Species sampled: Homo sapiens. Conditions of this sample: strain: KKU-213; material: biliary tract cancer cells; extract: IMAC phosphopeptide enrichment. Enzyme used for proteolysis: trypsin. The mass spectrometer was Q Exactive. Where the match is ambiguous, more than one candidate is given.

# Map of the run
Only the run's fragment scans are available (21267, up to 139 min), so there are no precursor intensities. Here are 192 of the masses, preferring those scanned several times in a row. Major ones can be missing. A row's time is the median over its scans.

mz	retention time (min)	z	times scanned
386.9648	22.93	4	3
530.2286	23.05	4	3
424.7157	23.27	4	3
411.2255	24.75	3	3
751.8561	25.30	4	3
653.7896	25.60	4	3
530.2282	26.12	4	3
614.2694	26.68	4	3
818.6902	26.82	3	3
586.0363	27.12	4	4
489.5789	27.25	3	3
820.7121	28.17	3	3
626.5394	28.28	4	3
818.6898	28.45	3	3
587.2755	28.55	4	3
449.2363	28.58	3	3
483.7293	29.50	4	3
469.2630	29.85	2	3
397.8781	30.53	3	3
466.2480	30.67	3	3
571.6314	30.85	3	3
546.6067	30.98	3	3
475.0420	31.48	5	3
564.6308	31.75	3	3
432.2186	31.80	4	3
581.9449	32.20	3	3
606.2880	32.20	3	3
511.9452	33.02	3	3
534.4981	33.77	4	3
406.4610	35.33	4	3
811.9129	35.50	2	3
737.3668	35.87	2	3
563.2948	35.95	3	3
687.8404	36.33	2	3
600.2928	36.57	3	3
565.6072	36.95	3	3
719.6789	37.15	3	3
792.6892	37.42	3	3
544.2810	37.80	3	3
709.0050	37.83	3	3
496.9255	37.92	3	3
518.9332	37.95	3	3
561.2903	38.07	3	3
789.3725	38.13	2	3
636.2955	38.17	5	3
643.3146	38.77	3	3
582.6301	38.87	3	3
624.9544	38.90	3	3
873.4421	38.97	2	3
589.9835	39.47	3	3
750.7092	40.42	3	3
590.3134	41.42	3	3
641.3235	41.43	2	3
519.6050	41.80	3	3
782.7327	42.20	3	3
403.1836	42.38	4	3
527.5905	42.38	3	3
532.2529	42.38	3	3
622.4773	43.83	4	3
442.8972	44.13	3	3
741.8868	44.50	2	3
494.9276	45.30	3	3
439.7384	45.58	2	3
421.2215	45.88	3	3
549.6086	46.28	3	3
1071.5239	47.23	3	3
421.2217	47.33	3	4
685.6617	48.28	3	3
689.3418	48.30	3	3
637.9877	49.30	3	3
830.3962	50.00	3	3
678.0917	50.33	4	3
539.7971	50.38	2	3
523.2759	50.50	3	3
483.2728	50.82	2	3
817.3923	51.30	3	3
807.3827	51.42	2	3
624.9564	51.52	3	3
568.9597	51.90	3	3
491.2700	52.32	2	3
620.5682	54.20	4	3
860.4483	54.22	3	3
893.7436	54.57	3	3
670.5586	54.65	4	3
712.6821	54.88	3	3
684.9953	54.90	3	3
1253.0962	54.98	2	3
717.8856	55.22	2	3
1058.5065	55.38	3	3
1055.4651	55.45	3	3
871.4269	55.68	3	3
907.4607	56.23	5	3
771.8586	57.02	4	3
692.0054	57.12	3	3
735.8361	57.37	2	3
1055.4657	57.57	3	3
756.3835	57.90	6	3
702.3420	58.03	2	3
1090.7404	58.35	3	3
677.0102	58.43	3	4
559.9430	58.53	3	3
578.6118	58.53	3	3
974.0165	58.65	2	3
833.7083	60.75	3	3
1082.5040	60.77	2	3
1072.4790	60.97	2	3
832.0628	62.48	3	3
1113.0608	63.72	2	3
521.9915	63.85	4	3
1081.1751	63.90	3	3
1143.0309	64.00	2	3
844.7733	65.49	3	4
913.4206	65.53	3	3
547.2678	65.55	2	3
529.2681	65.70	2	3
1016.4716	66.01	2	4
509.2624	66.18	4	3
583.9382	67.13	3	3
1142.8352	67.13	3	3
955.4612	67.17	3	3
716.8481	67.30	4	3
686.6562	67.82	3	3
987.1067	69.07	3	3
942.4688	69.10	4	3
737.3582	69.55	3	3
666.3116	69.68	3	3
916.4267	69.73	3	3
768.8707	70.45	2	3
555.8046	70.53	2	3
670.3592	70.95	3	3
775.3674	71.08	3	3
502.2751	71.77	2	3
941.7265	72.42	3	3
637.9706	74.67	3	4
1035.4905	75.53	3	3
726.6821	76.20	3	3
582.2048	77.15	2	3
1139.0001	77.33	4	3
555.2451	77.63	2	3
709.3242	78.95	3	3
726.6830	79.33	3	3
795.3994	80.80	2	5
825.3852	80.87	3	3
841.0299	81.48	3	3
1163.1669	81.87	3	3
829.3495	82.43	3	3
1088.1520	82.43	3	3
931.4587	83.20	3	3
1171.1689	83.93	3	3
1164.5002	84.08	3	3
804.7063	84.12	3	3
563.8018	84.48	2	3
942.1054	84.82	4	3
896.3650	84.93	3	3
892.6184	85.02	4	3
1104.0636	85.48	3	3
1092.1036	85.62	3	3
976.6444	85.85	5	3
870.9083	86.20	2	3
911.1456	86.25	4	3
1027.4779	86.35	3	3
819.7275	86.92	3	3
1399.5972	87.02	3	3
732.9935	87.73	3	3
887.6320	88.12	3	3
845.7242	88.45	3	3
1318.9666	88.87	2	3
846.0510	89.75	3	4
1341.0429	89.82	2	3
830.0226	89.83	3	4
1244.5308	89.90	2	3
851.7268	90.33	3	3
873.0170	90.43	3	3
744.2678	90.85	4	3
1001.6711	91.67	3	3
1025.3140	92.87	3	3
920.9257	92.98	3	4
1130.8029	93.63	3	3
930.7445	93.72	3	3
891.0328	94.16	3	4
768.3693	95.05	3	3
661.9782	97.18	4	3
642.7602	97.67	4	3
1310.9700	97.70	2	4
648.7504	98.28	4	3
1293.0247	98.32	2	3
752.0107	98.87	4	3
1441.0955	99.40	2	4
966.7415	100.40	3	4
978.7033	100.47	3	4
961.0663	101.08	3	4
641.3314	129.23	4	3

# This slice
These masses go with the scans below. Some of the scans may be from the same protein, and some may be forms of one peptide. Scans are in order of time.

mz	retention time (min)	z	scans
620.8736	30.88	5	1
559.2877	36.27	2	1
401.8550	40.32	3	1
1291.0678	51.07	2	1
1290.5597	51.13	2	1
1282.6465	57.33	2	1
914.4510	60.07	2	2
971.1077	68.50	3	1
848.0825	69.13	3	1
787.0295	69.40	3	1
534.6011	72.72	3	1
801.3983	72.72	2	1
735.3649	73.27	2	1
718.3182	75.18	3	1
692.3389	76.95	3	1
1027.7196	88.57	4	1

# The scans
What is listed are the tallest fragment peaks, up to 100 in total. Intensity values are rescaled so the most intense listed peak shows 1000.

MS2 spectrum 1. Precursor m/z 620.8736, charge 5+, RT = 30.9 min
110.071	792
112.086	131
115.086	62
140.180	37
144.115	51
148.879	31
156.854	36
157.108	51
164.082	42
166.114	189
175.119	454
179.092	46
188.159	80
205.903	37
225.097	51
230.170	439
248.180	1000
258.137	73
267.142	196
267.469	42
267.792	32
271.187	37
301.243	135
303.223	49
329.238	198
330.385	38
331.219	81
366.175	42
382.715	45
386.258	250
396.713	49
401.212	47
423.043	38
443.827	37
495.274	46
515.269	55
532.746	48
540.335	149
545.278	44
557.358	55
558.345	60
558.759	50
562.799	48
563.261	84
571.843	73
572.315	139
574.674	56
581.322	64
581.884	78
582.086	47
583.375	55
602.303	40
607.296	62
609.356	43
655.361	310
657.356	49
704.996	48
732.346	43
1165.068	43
Candidates: unidentified

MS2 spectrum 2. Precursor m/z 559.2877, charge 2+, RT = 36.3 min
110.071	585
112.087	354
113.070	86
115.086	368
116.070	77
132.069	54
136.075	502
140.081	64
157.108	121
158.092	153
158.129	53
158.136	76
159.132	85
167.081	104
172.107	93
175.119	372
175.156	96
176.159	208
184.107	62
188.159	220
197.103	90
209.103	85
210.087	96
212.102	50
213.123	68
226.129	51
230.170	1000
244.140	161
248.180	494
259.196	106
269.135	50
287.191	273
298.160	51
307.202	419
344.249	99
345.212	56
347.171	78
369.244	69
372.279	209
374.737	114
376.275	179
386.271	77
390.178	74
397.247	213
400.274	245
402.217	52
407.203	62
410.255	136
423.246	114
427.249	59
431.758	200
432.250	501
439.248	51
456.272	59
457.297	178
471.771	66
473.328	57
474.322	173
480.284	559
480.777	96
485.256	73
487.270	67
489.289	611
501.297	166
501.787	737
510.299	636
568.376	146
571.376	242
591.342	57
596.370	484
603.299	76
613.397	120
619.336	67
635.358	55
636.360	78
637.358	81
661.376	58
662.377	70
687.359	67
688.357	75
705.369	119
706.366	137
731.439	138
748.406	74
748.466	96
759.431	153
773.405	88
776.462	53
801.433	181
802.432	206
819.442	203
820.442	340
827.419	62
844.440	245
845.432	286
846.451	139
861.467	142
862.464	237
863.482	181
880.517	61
Candidates:
#1 [TMT6plex]-GIGRYS[Phospho]R, probability 0.99
Annotation:
mz,ion
175.119,y1
287.191,b1
400.274,b2
457.297,b3
613.397,b4
307.202,b4²⁺
776.462,b5
157.108,y1-H2O
158.092,y1-NH3
244.140,y2-H3PO4
407.203,y3-H3PO4
596.370,b4-NH3
759.431,b5-NH3
423.246,b6-H3PO4²⁺
259.196,a1
372.279,a2
748.466,a5
510.299,prec-H3PO4²⁺
112.087,imm R-NH3
136.075,imm Y
230.170,cleaved tag

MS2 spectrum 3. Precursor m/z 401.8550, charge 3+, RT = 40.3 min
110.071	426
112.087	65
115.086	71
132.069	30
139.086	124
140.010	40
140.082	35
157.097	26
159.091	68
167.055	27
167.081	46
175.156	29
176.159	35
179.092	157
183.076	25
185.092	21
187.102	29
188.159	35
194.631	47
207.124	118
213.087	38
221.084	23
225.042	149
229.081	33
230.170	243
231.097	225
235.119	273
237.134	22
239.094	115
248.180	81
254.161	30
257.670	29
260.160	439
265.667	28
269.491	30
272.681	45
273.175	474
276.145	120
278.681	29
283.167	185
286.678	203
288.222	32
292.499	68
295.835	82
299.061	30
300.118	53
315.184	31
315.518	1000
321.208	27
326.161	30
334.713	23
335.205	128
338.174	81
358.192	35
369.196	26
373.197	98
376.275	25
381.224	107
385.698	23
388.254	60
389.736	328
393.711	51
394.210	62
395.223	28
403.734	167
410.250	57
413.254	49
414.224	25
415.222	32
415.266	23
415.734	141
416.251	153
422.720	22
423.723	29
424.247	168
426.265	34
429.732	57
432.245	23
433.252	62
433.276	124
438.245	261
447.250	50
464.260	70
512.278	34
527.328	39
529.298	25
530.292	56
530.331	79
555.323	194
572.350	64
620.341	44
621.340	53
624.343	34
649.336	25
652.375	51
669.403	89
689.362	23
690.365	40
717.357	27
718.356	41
Candidates:
#1 [TMT6plex]-WRPHS[Phospho]PD, probability 0.95
Annotation:
mz,ion
231.097,y2
416.251,b1
572.350,b2
286.678,b2²⁺
669.403,b3
335.205,b3²⁺
403.734,b4²⁺
213.087,y2-H2O
300.118,y3-H3PO4
555.323,b2-NH3
652.375,b3-NH3
395.223,b4-NH3²⁺
438.245,b5-H3PO4²⁺
388.254,a1
369.196,prec-H3PO4³⁺
110.071,imm H
112.087,imm R-NH3
159.091,imm W
230.170,cleaved tag

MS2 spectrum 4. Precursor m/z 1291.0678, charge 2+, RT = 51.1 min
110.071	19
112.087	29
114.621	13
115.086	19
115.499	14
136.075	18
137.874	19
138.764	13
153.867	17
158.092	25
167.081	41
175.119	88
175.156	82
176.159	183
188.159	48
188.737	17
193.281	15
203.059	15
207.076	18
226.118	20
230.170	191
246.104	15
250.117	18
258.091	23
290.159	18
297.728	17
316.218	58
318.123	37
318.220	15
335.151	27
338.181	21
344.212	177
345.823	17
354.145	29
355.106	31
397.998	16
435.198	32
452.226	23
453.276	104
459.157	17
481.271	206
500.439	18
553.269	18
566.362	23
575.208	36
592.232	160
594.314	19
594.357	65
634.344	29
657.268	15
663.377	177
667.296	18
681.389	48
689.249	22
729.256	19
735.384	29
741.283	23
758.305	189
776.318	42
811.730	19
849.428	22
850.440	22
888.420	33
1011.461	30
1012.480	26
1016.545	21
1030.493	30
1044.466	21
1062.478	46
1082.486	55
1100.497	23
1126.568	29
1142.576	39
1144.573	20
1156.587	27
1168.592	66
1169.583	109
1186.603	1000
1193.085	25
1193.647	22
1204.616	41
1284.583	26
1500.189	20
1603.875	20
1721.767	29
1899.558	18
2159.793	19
Candidates:
#1 [TMT6plex]-NHLS[Phospho]PQQGGAT[Phospho]PQVPSPC[Carbamidomethyl]C[Carbamidomethyl]R as its M+1 isotope, probability 0.80
#2 [TMT6plex]-NHLSPQQGGAT[Phospho]PQVPS[Phospho]PC[Carbamidomethyl]C[Carbamidomethyl]R as its M+1 isotope, probability 0.10
#3 [TMT6plex]-NHLS[Phospho]PQQGGATPQVPS[Phospho]PC[Carbamidomethyl]C[Carbamidomethyl]R as its M+1 isotope, probability 0.10
Too few site-determining ions to place the modification firmly.
Annotation (first sequence):
mz,ion
175.119,y1
335.151,y2
592.232,y4
776.318,y6
1100.497,y9
344.212,b1
481.271,b2
594.357,b3
158.092,y1-NH3
318.123,y2-NH3
575.208,y4-NH3
758.305,y6-H2O
1082.486,y9-H2O
663.377,b4-H3PO4
1016.545,b7-H3PO4
316.218,a1
453.276,a2
566.362,a3
110.071,imm H
112.087,imm R-NH3
230.170,cleaved tag

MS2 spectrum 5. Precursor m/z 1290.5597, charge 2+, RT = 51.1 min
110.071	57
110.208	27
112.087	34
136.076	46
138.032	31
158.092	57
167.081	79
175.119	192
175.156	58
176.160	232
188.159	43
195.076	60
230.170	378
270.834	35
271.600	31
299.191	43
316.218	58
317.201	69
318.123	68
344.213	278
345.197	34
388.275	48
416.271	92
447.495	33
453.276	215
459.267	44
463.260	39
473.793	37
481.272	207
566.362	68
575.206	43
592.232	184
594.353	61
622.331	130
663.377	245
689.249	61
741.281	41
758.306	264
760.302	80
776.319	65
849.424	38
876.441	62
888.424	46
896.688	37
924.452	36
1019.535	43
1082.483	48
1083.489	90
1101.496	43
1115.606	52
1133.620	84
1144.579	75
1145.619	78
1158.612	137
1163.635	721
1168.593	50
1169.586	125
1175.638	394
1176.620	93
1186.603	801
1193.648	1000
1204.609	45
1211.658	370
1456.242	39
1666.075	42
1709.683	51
Candidates:
#1 [TMT6plex]-NHLS[Phospho]PQQGGATPQVPS[Phospho]PC[Carbamidomethyl]C[Carbamidomethyl]R, probability 0.65
#2 [TMT6plex]-NHLS[Phospho]PQQGGAT[Phospho]PQVPSPC[Carbamidomethyl]C[Carbamidomethyl]R, probability 0.15
#3 [TMT6plex]-NHLSPQQGGAT[Phospho]PQVPS[Phospho]PC[Carbamidomethyl]C[Carbamidomethyl]R, probability 0.10
Too few site-determining ions to place the modification firmly.
Annotation (first sequence):
mz,ion
175.119,y1
592.232,y4
344.213,b1
481.272,b2
594.353,b3
158.092,y1-NH3
318.123,y2-NH3
575.206,y4-NH3
758.306,y6-H3PO4
1082.483,y9-H3PO4
463.260,b2-H2O
663.377,b4-H3PO4
316.218,a1
453.276,a2
566.362,a3
110.071,imm H
112.087,imm R-NH3
230.170,cleaved tag

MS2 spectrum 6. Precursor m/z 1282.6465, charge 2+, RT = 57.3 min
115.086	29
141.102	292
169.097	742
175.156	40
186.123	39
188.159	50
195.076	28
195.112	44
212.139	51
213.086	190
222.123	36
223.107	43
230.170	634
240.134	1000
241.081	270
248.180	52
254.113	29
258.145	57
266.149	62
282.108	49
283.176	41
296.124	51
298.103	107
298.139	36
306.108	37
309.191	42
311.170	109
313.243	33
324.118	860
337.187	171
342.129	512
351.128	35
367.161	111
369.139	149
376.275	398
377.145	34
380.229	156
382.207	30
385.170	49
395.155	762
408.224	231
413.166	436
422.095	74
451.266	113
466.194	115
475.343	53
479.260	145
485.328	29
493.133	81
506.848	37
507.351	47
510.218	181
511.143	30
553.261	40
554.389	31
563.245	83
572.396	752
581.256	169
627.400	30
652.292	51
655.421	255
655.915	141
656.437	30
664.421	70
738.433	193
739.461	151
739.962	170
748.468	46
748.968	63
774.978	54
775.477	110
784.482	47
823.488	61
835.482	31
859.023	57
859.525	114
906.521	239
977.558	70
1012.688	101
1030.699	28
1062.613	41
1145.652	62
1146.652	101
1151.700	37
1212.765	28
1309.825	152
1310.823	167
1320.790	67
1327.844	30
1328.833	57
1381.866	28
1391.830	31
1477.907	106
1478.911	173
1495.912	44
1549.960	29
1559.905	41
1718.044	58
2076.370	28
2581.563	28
Candidates:
#1 [Acetyl]-S[Phospho]ETAPAAPAAPAPAEK[TMT6plex]T[Phospho]PVK[TMT6plex], probability 0.95
Annotation:
mz,ion
376.275,y1
475.343,y2
572.396,y3
511.143,b4
554.389,y3-H2O
655.421,y4-H3PO4
1012.688,y5-H3PO4
1212.765,y7-H3PO4
1309.825,y8-H3PO4
1477.907,y10-H3PO4
739.461,y10-H3PO4²⁺
774.978,y11-H3PO4²⁺
859.023,y13-H3PO4²⁺
241.081,b2-H3PO4
342.129,b3-H3PO4
422.095,b3-H2O
413.166,b4-H3PO4
493.133,b4-H2O
510.218,b5-H3PO4
581.256,b6-H3PO4
652.292,b7-H3PO4
240.134,internal APA
266.149,internal PAP
298.139,internal PAE
311.170,internal APAA
337.187,internal PAAP
408.224,internal PAAPA
479.260,internal PAAPAA
823.488,internal PAPAEK[TMT6plex]
230.170,cleaved tag
739.962,y10-H3PO4²⁺ M+1
859.525,y13-H3PO4²⁺ M+1
1310.823,y8-H3PO4 M+1
1478.911,y10-H3PO4 M+1

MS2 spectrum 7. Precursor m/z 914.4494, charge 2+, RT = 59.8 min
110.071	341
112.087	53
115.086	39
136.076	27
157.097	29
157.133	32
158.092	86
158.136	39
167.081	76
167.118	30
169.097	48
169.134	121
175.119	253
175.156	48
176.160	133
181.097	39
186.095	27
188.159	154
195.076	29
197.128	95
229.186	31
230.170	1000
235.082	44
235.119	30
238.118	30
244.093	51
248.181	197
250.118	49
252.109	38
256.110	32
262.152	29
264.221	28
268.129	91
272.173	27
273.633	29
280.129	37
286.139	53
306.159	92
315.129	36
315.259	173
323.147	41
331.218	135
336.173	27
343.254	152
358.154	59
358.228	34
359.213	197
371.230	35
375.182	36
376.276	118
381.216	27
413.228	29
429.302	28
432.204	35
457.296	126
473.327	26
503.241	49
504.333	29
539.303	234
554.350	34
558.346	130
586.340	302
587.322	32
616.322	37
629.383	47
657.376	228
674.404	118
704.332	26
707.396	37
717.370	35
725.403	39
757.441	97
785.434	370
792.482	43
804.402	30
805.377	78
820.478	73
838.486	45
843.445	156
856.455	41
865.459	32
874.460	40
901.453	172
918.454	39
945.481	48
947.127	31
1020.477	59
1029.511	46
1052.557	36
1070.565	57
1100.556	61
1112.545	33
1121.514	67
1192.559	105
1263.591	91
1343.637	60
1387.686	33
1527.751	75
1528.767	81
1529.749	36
Candidates:
#1 [TMT6plex]-LNEAQPSTIATS[Phospho]MR, probability 0.80
#2 [TMT6plex]-LNEAQPSTIAT[Phospho]SMR, probability 0.15
Too few site-determining ions to place the modification firmly.
Annotation (first sequence):
mz,ion
175.119,y1
306.159,y2
343.254,b1
457.296,b2
586.340,b3
657.376,b4
785.434,b5
1070.565,b8
158.092,y1-NH3
375.182,y3-H3PO4
945.481,y9-H3PO4
1052.557,b8-H2O
315.259,a1
429.302,a2
558.346,a3
629.383,a4
757.441,a5
865.459,prec-H3PO4²⁺
268.129,internal PST-H2O
286.139,internal PST
315.129,internal NEA
112.087,imm R-NH3
230.170,cleaved tag

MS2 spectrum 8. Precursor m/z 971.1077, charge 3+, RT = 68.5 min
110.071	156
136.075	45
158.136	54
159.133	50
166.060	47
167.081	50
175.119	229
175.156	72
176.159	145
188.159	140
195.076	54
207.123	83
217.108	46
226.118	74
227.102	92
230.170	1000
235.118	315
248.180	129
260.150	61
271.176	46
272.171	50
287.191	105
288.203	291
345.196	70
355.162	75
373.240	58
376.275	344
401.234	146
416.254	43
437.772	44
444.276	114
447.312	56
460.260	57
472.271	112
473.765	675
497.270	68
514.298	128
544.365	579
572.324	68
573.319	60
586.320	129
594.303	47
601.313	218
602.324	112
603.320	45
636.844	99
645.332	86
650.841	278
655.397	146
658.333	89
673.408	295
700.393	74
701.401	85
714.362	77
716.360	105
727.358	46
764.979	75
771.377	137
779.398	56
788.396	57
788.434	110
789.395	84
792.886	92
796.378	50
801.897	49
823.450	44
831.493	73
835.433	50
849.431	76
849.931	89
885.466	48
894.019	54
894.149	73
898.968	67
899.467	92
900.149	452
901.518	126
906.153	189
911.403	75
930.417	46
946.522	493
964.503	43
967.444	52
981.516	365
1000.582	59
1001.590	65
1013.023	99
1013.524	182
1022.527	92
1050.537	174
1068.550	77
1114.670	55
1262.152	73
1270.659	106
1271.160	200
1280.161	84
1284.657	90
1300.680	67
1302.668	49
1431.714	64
Candidates:
#1 [TMT6plex]-DK[TMT6plex]EDPQEMPHS[Phospho]PLGS[Phospho]MPEIR, probability 0.99
Annotation:
mz,ion
175.119,y1
288.203,y2
514.298,y4
645.332,y5
345.196,b1
831.493,b3
416.254,b3²⁺
946.522,b4
473.765,b4²⁺
586.320,b6²⁺
1300.680,b7
650.841,b7²⁺
1431.714,b8
716.360,b8²⁺
271.176,y2-NH3
497.270,y4-NH3
714.362,y6-H3PO4
771.377,y7-H3PO4
981.516,y9-H3PO4
355.162,internal PQE
110.071,imm H
230.170,cleaved tag

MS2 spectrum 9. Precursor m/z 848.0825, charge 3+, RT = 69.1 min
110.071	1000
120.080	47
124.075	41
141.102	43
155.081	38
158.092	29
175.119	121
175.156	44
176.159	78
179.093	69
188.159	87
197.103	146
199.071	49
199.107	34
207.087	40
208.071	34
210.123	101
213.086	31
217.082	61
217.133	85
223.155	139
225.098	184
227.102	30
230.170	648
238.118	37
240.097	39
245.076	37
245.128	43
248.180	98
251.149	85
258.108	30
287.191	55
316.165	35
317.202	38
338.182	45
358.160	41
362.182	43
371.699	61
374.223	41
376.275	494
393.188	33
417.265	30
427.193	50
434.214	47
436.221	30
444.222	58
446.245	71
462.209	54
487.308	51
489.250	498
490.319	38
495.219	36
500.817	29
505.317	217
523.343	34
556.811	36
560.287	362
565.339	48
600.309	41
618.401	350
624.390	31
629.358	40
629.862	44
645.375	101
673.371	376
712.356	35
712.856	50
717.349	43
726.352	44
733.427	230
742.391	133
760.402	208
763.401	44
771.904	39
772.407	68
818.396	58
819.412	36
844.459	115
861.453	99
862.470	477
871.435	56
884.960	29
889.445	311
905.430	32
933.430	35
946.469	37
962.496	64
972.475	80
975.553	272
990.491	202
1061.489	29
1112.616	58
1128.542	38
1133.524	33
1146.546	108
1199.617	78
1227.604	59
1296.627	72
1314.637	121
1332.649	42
Candidates:
#1 [TMT6plex]-GSDALSETSS[Phospho]VSHIEDLEK[TMT6plex], probability 0.50
#2 [TMT6plex]-GSDALSETS[Phospho]SVSHIEDLEK[TMT6plex], probability 0.25
#3 [TMT6plex]-GSDALSETSSVS[Phospho]HIEDLEK[TMT6plex], probability 0.20
Too few site-determining ions to place the modification firmly.
Annotation (first sequence):
mz,ion
376.275,y1
505.317,y2
618.401,y3
733.427,y4
862.470,y5
975.553,y6
1112.616,y7
556.811,y7²⁺
287.191,b1
374.223,b2
489.250,b3
560.287,b4
673.371,b5
760.402,b6
889.445,b7
990.491,b8
487.308,y2-H2O
844.459,y5-H2O
818.396,y12-H2O²⁺
742.391,b6-H2O
871.435,b7-H2O
972.475,b8-H2O
1146.546,b10-H3PO4
1332.649,b12-H3PO4
645.375,a5
861.453,a7
962.496,a8
197.103,internal SH-CO
199.071,internal SE-H2O
207.087,internal SH-H2O
217.082,internal SE
223.155,internal HI-CO
225.098,internal SH
245.076,internal ED
251.149,internal HI
338.182,internal SHI
358.160,internal IED
495.219,internal HIED
110.071,imm H
230.170,cleaved tag

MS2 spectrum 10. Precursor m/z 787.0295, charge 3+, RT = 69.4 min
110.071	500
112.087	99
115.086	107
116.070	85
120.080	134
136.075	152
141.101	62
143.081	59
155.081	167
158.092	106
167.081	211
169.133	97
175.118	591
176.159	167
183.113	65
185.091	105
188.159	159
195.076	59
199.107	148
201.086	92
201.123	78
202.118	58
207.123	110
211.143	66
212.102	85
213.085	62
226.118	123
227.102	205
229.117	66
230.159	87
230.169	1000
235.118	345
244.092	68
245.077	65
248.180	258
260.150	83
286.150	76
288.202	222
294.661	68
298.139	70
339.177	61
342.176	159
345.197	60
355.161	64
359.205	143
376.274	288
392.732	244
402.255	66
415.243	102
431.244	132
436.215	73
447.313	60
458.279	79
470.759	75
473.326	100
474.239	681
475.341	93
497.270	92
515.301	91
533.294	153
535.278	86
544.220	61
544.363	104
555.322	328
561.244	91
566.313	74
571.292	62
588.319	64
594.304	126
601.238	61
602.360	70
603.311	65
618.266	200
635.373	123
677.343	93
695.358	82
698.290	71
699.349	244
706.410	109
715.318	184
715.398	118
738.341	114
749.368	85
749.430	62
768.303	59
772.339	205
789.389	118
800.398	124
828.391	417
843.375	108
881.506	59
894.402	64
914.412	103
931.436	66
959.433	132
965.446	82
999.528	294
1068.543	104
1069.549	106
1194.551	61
Candidates:
#1 [TMT6plex]-EDPQEMPHS[Phospho]PLGSMPEIR, probability 0.99
Annotation:
mz,ion
175.118,y1
288.202,y2
789.389,y7
999.528,y9
474.239,b2
571.292,b3
699.349,b4
828.391,b5
959.433,b6
158.092,y1-NH3
497.270,y4-NH3
1068.543,y10-H3PO4
603.311,y11-H3PO4²⁺
800.398,a5
931.436,a6
355.161,internal PQE
110.071,imm H
112.087,imm R-NH3
230.169,cleaved tag
1069.549,y10-H3PO4 M+1

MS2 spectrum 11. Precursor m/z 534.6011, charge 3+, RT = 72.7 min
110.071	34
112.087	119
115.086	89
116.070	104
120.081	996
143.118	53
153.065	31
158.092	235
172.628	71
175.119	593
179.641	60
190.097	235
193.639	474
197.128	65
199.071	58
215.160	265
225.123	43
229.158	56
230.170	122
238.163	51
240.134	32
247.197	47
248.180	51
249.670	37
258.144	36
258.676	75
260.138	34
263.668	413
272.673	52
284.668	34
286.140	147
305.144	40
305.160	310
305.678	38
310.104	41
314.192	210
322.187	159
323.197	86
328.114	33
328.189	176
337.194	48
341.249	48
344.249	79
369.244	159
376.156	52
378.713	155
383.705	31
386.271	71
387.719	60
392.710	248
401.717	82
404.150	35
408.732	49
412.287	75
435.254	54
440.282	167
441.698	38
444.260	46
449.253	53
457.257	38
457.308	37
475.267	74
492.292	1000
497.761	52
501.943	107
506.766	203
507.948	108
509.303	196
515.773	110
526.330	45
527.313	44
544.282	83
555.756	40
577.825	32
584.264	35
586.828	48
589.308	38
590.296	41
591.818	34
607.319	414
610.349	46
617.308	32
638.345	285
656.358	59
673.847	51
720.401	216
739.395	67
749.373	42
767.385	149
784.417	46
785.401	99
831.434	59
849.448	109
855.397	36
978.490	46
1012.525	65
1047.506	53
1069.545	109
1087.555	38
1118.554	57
Candidates:
#1 [TMT6plex]-RAS[Phospho]EELDGLFR, probability 0.99
Annotation:
mz,ion
175.119,y1
322.187,y2
492.292,y4
607.319,y5
720.401,y6
849.448,y7
978.490,y8
386.271,b1
193.639,b1²⁺
457.308,b2
229.158,b2²⁺
441.698,b5²⁺
555.756,b7²⁺
584.264,b8²⁺
158.092,y1-NH3
305.160,y2-NH3
475.267,y4-NH3
589.308,y5-H2O
590.296,y5-NH3
831.434,y7-H2O
1047.506,y9-H3PO4
1118.554,y10-H3PO4
440.282,b2-NH3
526.330,b3-H3PO4
263.668,b3-H3PO4²⁺
328.189,b4-H3PO4²⁺
784.417,b5-H3PO4
392.710,b5-H3PO4²⁺
449.253,b6-H3PO4²⁺
1012.525,b7-H3PO4
506.766,b7-H3PO4²⁺
1069.545,b8-H3PO4
591.818,b9-H3PO4²⁺
501.943,prec-H3PO4³⁺
286.140,internal LDG
112.087,imm R-NH3
120.081,imm F
230.170,cleaved tag

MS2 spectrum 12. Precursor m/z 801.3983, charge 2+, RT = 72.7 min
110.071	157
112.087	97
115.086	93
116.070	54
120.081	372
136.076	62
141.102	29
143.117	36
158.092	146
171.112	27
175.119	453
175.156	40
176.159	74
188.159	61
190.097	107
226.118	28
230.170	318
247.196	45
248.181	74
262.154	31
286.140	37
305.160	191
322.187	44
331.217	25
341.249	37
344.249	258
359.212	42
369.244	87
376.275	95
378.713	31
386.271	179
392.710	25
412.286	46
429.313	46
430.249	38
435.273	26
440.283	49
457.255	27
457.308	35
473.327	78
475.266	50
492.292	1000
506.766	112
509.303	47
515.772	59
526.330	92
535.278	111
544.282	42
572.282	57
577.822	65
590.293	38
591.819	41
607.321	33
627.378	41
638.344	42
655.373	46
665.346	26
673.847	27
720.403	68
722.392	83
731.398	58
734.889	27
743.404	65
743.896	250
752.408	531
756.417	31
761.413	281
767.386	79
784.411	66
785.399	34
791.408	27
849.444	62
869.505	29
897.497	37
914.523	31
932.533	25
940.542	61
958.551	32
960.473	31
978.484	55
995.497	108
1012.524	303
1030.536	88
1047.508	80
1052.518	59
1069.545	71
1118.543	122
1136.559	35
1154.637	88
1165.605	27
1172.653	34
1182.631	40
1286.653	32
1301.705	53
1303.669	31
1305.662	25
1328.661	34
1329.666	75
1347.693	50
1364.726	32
The same neutral mass as scan 11, in a different charge state and at about the same time. Recurring here: that scan's b2, y1, y2, y4, y5, y6, y7 and y8.
Candidates:
#1 [TMT6plex]-RAS[Phospho]EELDGLFR, probability 0.99
Annotation:
mz,ion
175.119,y1
322.187,y2
435.273,y3
492.292,y4
607.321,y5
720.403,y6
849.444,y7
978.484,y8
386.271,b1
457.308,b2
158.092,y1-NH3
305.160,y2-NH3
475.266,y4-NH3
590.293,y5-NH3
960.473,y8-H2O
1047.508,y9-H3PO4
1118.543,y10-H3PO4
440.283,b2-NH3
526.330,b3-H3PO4
655.373,b4-H3PO4
784.411,b5-H3PO4
392.710,b5-H3PO4²⁺
897.497,b6-H3PO4
1012.524,b7-H3PO4
506.766,b7-H3PO4²⁺
1069.545,b8-H3PO4
535.278,b8-H3PO4²⁺
1182.631,b9-H3PO4
591.819,b9-H3PO4²⁺
429.313,a2
752.408,prec-H3PO4²⁺
143.117,internal GL-CO
171.112,internal GL
286.140,internal LDG
112.087,imm R-NH3
120.081,imm F
230.170,cleaved tag

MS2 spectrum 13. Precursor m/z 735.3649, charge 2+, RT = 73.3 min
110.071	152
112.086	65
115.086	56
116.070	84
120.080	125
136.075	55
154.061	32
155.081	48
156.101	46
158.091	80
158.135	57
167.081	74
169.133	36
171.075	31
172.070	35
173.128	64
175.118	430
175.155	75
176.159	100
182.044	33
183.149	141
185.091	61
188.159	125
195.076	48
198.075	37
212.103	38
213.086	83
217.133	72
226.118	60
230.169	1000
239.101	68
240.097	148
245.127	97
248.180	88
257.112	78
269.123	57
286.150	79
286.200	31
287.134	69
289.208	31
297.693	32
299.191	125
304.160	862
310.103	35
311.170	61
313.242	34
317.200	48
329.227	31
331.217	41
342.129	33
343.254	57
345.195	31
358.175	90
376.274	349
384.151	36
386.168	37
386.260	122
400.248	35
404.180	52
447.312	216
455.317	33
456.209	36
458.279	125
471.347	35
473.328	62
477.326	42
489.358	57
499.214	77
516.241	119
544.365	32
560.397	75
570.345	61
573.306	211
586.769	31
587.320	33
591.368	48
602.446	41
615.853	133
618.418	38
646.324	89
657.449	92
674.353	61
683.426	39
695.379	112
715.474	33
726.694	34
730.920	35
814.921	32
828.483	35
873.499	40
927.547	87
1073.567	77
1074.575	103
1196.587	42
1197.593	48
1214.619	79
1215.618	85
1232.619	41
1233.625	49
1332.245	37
Candidates: unidentified

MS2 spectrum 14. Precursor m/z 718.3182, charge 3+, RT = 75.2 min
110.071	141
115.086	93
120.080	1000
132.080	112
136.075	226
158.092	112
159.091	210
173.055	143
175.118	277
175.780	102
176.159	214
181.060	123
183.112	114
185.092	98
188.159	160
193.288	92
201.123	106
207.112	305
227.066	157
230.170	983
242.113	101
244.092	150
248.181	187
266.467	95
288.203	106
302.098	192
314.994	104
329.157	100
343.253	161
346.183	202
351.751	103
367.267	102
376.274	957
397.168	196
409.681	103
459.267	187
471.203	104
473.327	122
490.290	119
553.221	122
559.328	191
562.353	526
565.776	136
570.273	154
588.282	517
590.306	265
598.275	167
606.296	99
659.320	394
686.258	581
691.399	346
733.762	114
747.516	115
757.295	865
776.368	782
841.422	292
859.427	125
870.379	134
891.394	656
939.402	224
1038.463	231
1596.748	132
Candidates:
#1 [TMT6plex]-S[Phospho]SSDALSASFN[Deamidated]GEMLGNR, probability 0.90
Annotation:
mz,ion
175.118,y1
346.183,y3
459.267,y4
590.306,y5
776.368,y7
891.394,y8
1038.463,y9
397.168,b1
686.258,b4
757.295,b5
870.379,b6
158.092,y1-NH3
329.157,y3-NH3
553.221,b3-H2O
588.282,b4-H3PO4
659.320,b5-H3PO4
859.427,b7-H3PO4
939.402,b7-H2O
173.055,internal N[Deamidated]G
183.112,internal LS-H2O
201.123,internal LS
302.098,internal N[Deamidated]GE
120.080,imm F
230.170,cleaved tag

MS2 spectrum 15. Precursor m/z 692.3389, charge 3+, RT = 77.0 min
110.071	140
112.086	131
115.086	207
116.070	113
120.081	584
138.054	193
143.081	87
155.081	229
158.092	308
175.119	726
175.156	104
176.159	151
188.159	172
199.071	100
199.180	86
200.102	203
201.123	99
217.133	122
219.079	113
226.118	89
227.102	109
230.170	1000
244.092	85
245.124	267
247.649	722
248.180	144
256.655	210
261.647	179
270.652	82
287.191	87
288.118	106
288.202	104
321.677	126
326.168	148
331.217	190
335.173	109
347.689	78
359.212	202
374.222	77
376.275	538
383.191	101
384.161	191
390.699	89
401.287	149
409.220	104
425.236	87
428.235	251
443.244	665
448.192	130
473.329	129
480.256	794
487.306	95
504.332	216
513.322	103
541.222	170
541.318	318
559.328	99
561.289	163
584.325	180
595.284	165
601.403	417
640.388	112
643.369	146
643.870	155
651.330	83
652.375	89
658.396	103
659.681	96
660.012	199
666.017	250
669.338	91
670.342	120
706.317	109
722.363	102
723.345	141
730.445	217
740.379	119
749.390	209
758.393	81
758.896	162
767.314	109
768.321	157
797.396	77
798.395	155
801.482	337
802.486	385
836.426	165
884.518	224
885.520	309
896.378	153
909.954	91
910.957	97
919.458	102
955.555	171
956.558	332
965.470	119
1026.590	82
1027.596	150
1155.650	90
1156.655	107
Candidates:
#1 [TMT6plex]-ESLVT[Phospho]DRELQDAFSR, probability 0.65
#2 [TMT6plex]-ES[Phospho]LVTDRELQDAFSR, probability 0.30
Too few site-determining ions to place the modification firmly.
Annotation (first sequence):
mz,ion
175.119,y1
409.220,y3
480.256,y4
595.284,y5
723.345,y6
836.426,y7
965.470,y8
561.289,y9²⁺
359.212,b1
559.328,b3
658.396,b4
158.092,y1-NH3
245.124,y2-NH3
706.317,y6-NH3
428.235,b2-H2O
541.318,b3-H2O
640.388,b4-H2O
749.390,b11-H3PO4²⁺
331.217,a1
659.681,prec-H3PO4³⁺
112.086,imm R-NH3
120.081,imm F
230.170,cleaved tag
660.012,prec-H3PO4³⁺ M+1

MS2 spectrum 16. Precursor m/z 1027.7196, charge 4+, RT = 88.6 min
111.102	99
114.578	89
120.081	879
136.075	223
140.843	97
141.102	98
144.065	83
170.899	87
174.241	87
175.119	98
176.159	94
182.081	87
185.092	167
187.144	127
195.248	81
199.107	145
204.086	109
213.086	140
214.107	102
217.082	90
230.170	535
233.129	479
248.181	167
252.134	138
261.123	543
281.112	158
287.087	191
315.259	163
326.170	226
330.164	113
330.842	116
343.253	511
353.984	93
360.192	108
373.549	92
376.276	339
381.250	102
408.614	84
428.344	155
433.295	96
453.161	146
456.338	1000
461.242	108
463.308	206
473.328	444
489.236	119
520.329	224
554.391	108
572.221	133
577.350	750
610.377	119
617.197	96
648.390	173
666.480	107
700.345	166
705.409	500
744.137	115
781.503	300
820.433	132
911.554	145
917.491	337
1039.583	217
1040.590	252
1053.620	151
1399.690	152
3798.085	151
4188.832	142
Candidates:
#1 [TMT6plex]-LIPLDEEC[Carbamidomethyl]SM[Oxidation]DET[Phospho]PYVETLEPGGSGGSPDGAGGSK[TMT6plex] as its M+2 isotope, probability 0.25
#2 [TMT6plex]-LIPLDEEC[Carbamidomethyl]SM[Oxidation]DETPYVETLEPGGSGGS[Phospho]PDGAGGSK[TMT6plex] as its M+2 isotope, probability 0.25
#3 [TMT6plex]-LIPLDEEC[Carbamidomethyl]S[Phospho]M[Oxidation]DETPYVETLEPGGSGGSPDGAGGSK[TMT6plex] as its M+2 isotope, probability 0.15
#4 [TMT6plex]-LIPLDEEC[Carbamidomethyl]SM[Oxidation]DETPYVETLEPGGS[Phospho]GGSPDGAGGSK[TMT6plex] as its M+2 isotope, probability 0.05
Too few site-determining ions to place the modification firmly.
Annotation (first sequence):
mz,ion
376.276,y1
463.308,y2
520.329,y3
577.350,y4
648.390,y5
705.409,y6
820.433,y7
917.491,y8
343.253,b1
456.338,b2
666.480,b4
781.503,b5
1039.583,b7
315.259,a1
428.344,a2
185.092,internal SP
213.086,internal PD
233.129,internal PY-CO
261.123,internal PY
326.170,internal PLD
330.164,internal VET
360.192,internal PYV
489.236,internal PYVE
136.075,imm Y
230.170,cleaved tag
1040.590,b7 M+1

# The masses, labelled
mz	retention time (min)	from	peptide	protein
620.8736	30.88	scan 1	unknown	-
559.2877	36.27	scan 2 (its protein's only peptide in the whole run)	[TMT6plex]-GIGRYS[Phospho]R	RPL6 (rests on one peptide)
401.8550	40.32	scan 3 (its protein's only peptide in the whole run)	[TMT6plex]-WRPHS[Phospho]PD	GIGYF2 (rests on one peptide)
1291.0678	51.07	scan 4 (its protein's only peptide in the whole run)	[TMT6plex]-NHLS[Phospho]PQQGGAT[Phospho]PQVPSPC[Carbamidomethyl]C[Carbamidomethyl]R as its M+1 isotope (site uncertain)	SENP3 (rests on one peptide)
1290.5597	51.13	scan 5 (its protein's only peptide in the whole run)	[TMT6plex]-NHLS[Phospho]PQQGGATPQVPS[Phospho]PC[Carbamidomethyl]C[Carbamidomethyl]R (site uncertain)	SENP3 (rests on one peptide)
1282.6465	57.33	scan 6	[Acetyl]-S[Phospho]ETAPAAPAAPAPAEK[TMT6plex]T[Phospho]PVK[TMT6plex]	H1-4
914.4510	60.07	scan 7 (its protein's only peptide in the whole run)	[TMT6plex]-LNEAQPSTIATS[Phospho]MR (site uncertain)	EIF6 (rests on one peptide)
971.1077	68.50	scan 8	[TMT6plex]-DK[TMT6plex]EDPQEMPHS[Phospho]PLGS[Phospho]MPEIR	SP110
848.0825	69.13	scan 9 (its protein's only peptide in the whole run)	[TMT6plex]-GSDALSETSS[Phospho]VSHIEDLEK[TMT6plex] (site uncertain)	PDXDC1 (rests on one peptide)
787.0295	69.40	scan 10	[TMT6plex]-EDPQEMPHS[Phospho]PLGSMPEIR	SP110
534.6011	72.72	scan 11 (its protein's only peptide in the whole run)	[TMT6plex]-RAS[Phospho]EELDGLFR	MEF2D (rests on one peptide)
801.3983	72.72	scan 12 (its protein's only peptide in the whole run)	[TMT6plex]-RAS[Phospho]EELDGLFR	MEF2D (rests on one peptide)
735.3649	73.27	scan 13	unknown	-
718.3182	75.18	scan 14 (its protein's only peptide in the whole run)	[TMT6plex]-S[Phospho]SSDALSASFN[Deamidated]GEMLGNR	ARHGAP32 (rests on one peptide)
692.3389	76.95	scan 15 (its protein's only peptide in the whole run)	[TMT6plex]-ESLVT[Phospho]DRELQDAFSR (site uncertain)	EBNA1BP2 (rests on one peptide)
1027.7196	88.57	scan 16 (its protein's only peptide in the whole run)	[TMT6plex]-LIPLDEEC[Carbamidomethyl]SM[Oxidation]DET[Phospho]PYVETLEPGGSGGSPDGAGGSK[TMT6plex] as its M+2 isotope (only a guess)	PPP1R10, if the peptide is right (rests on one peptide)

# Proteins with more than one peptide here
- Scans 8 and 10: 2 peptides of Sp110 nuclear body protein (SP110, Q9HB58). These scans cover residues 234-253 of its 689 residues.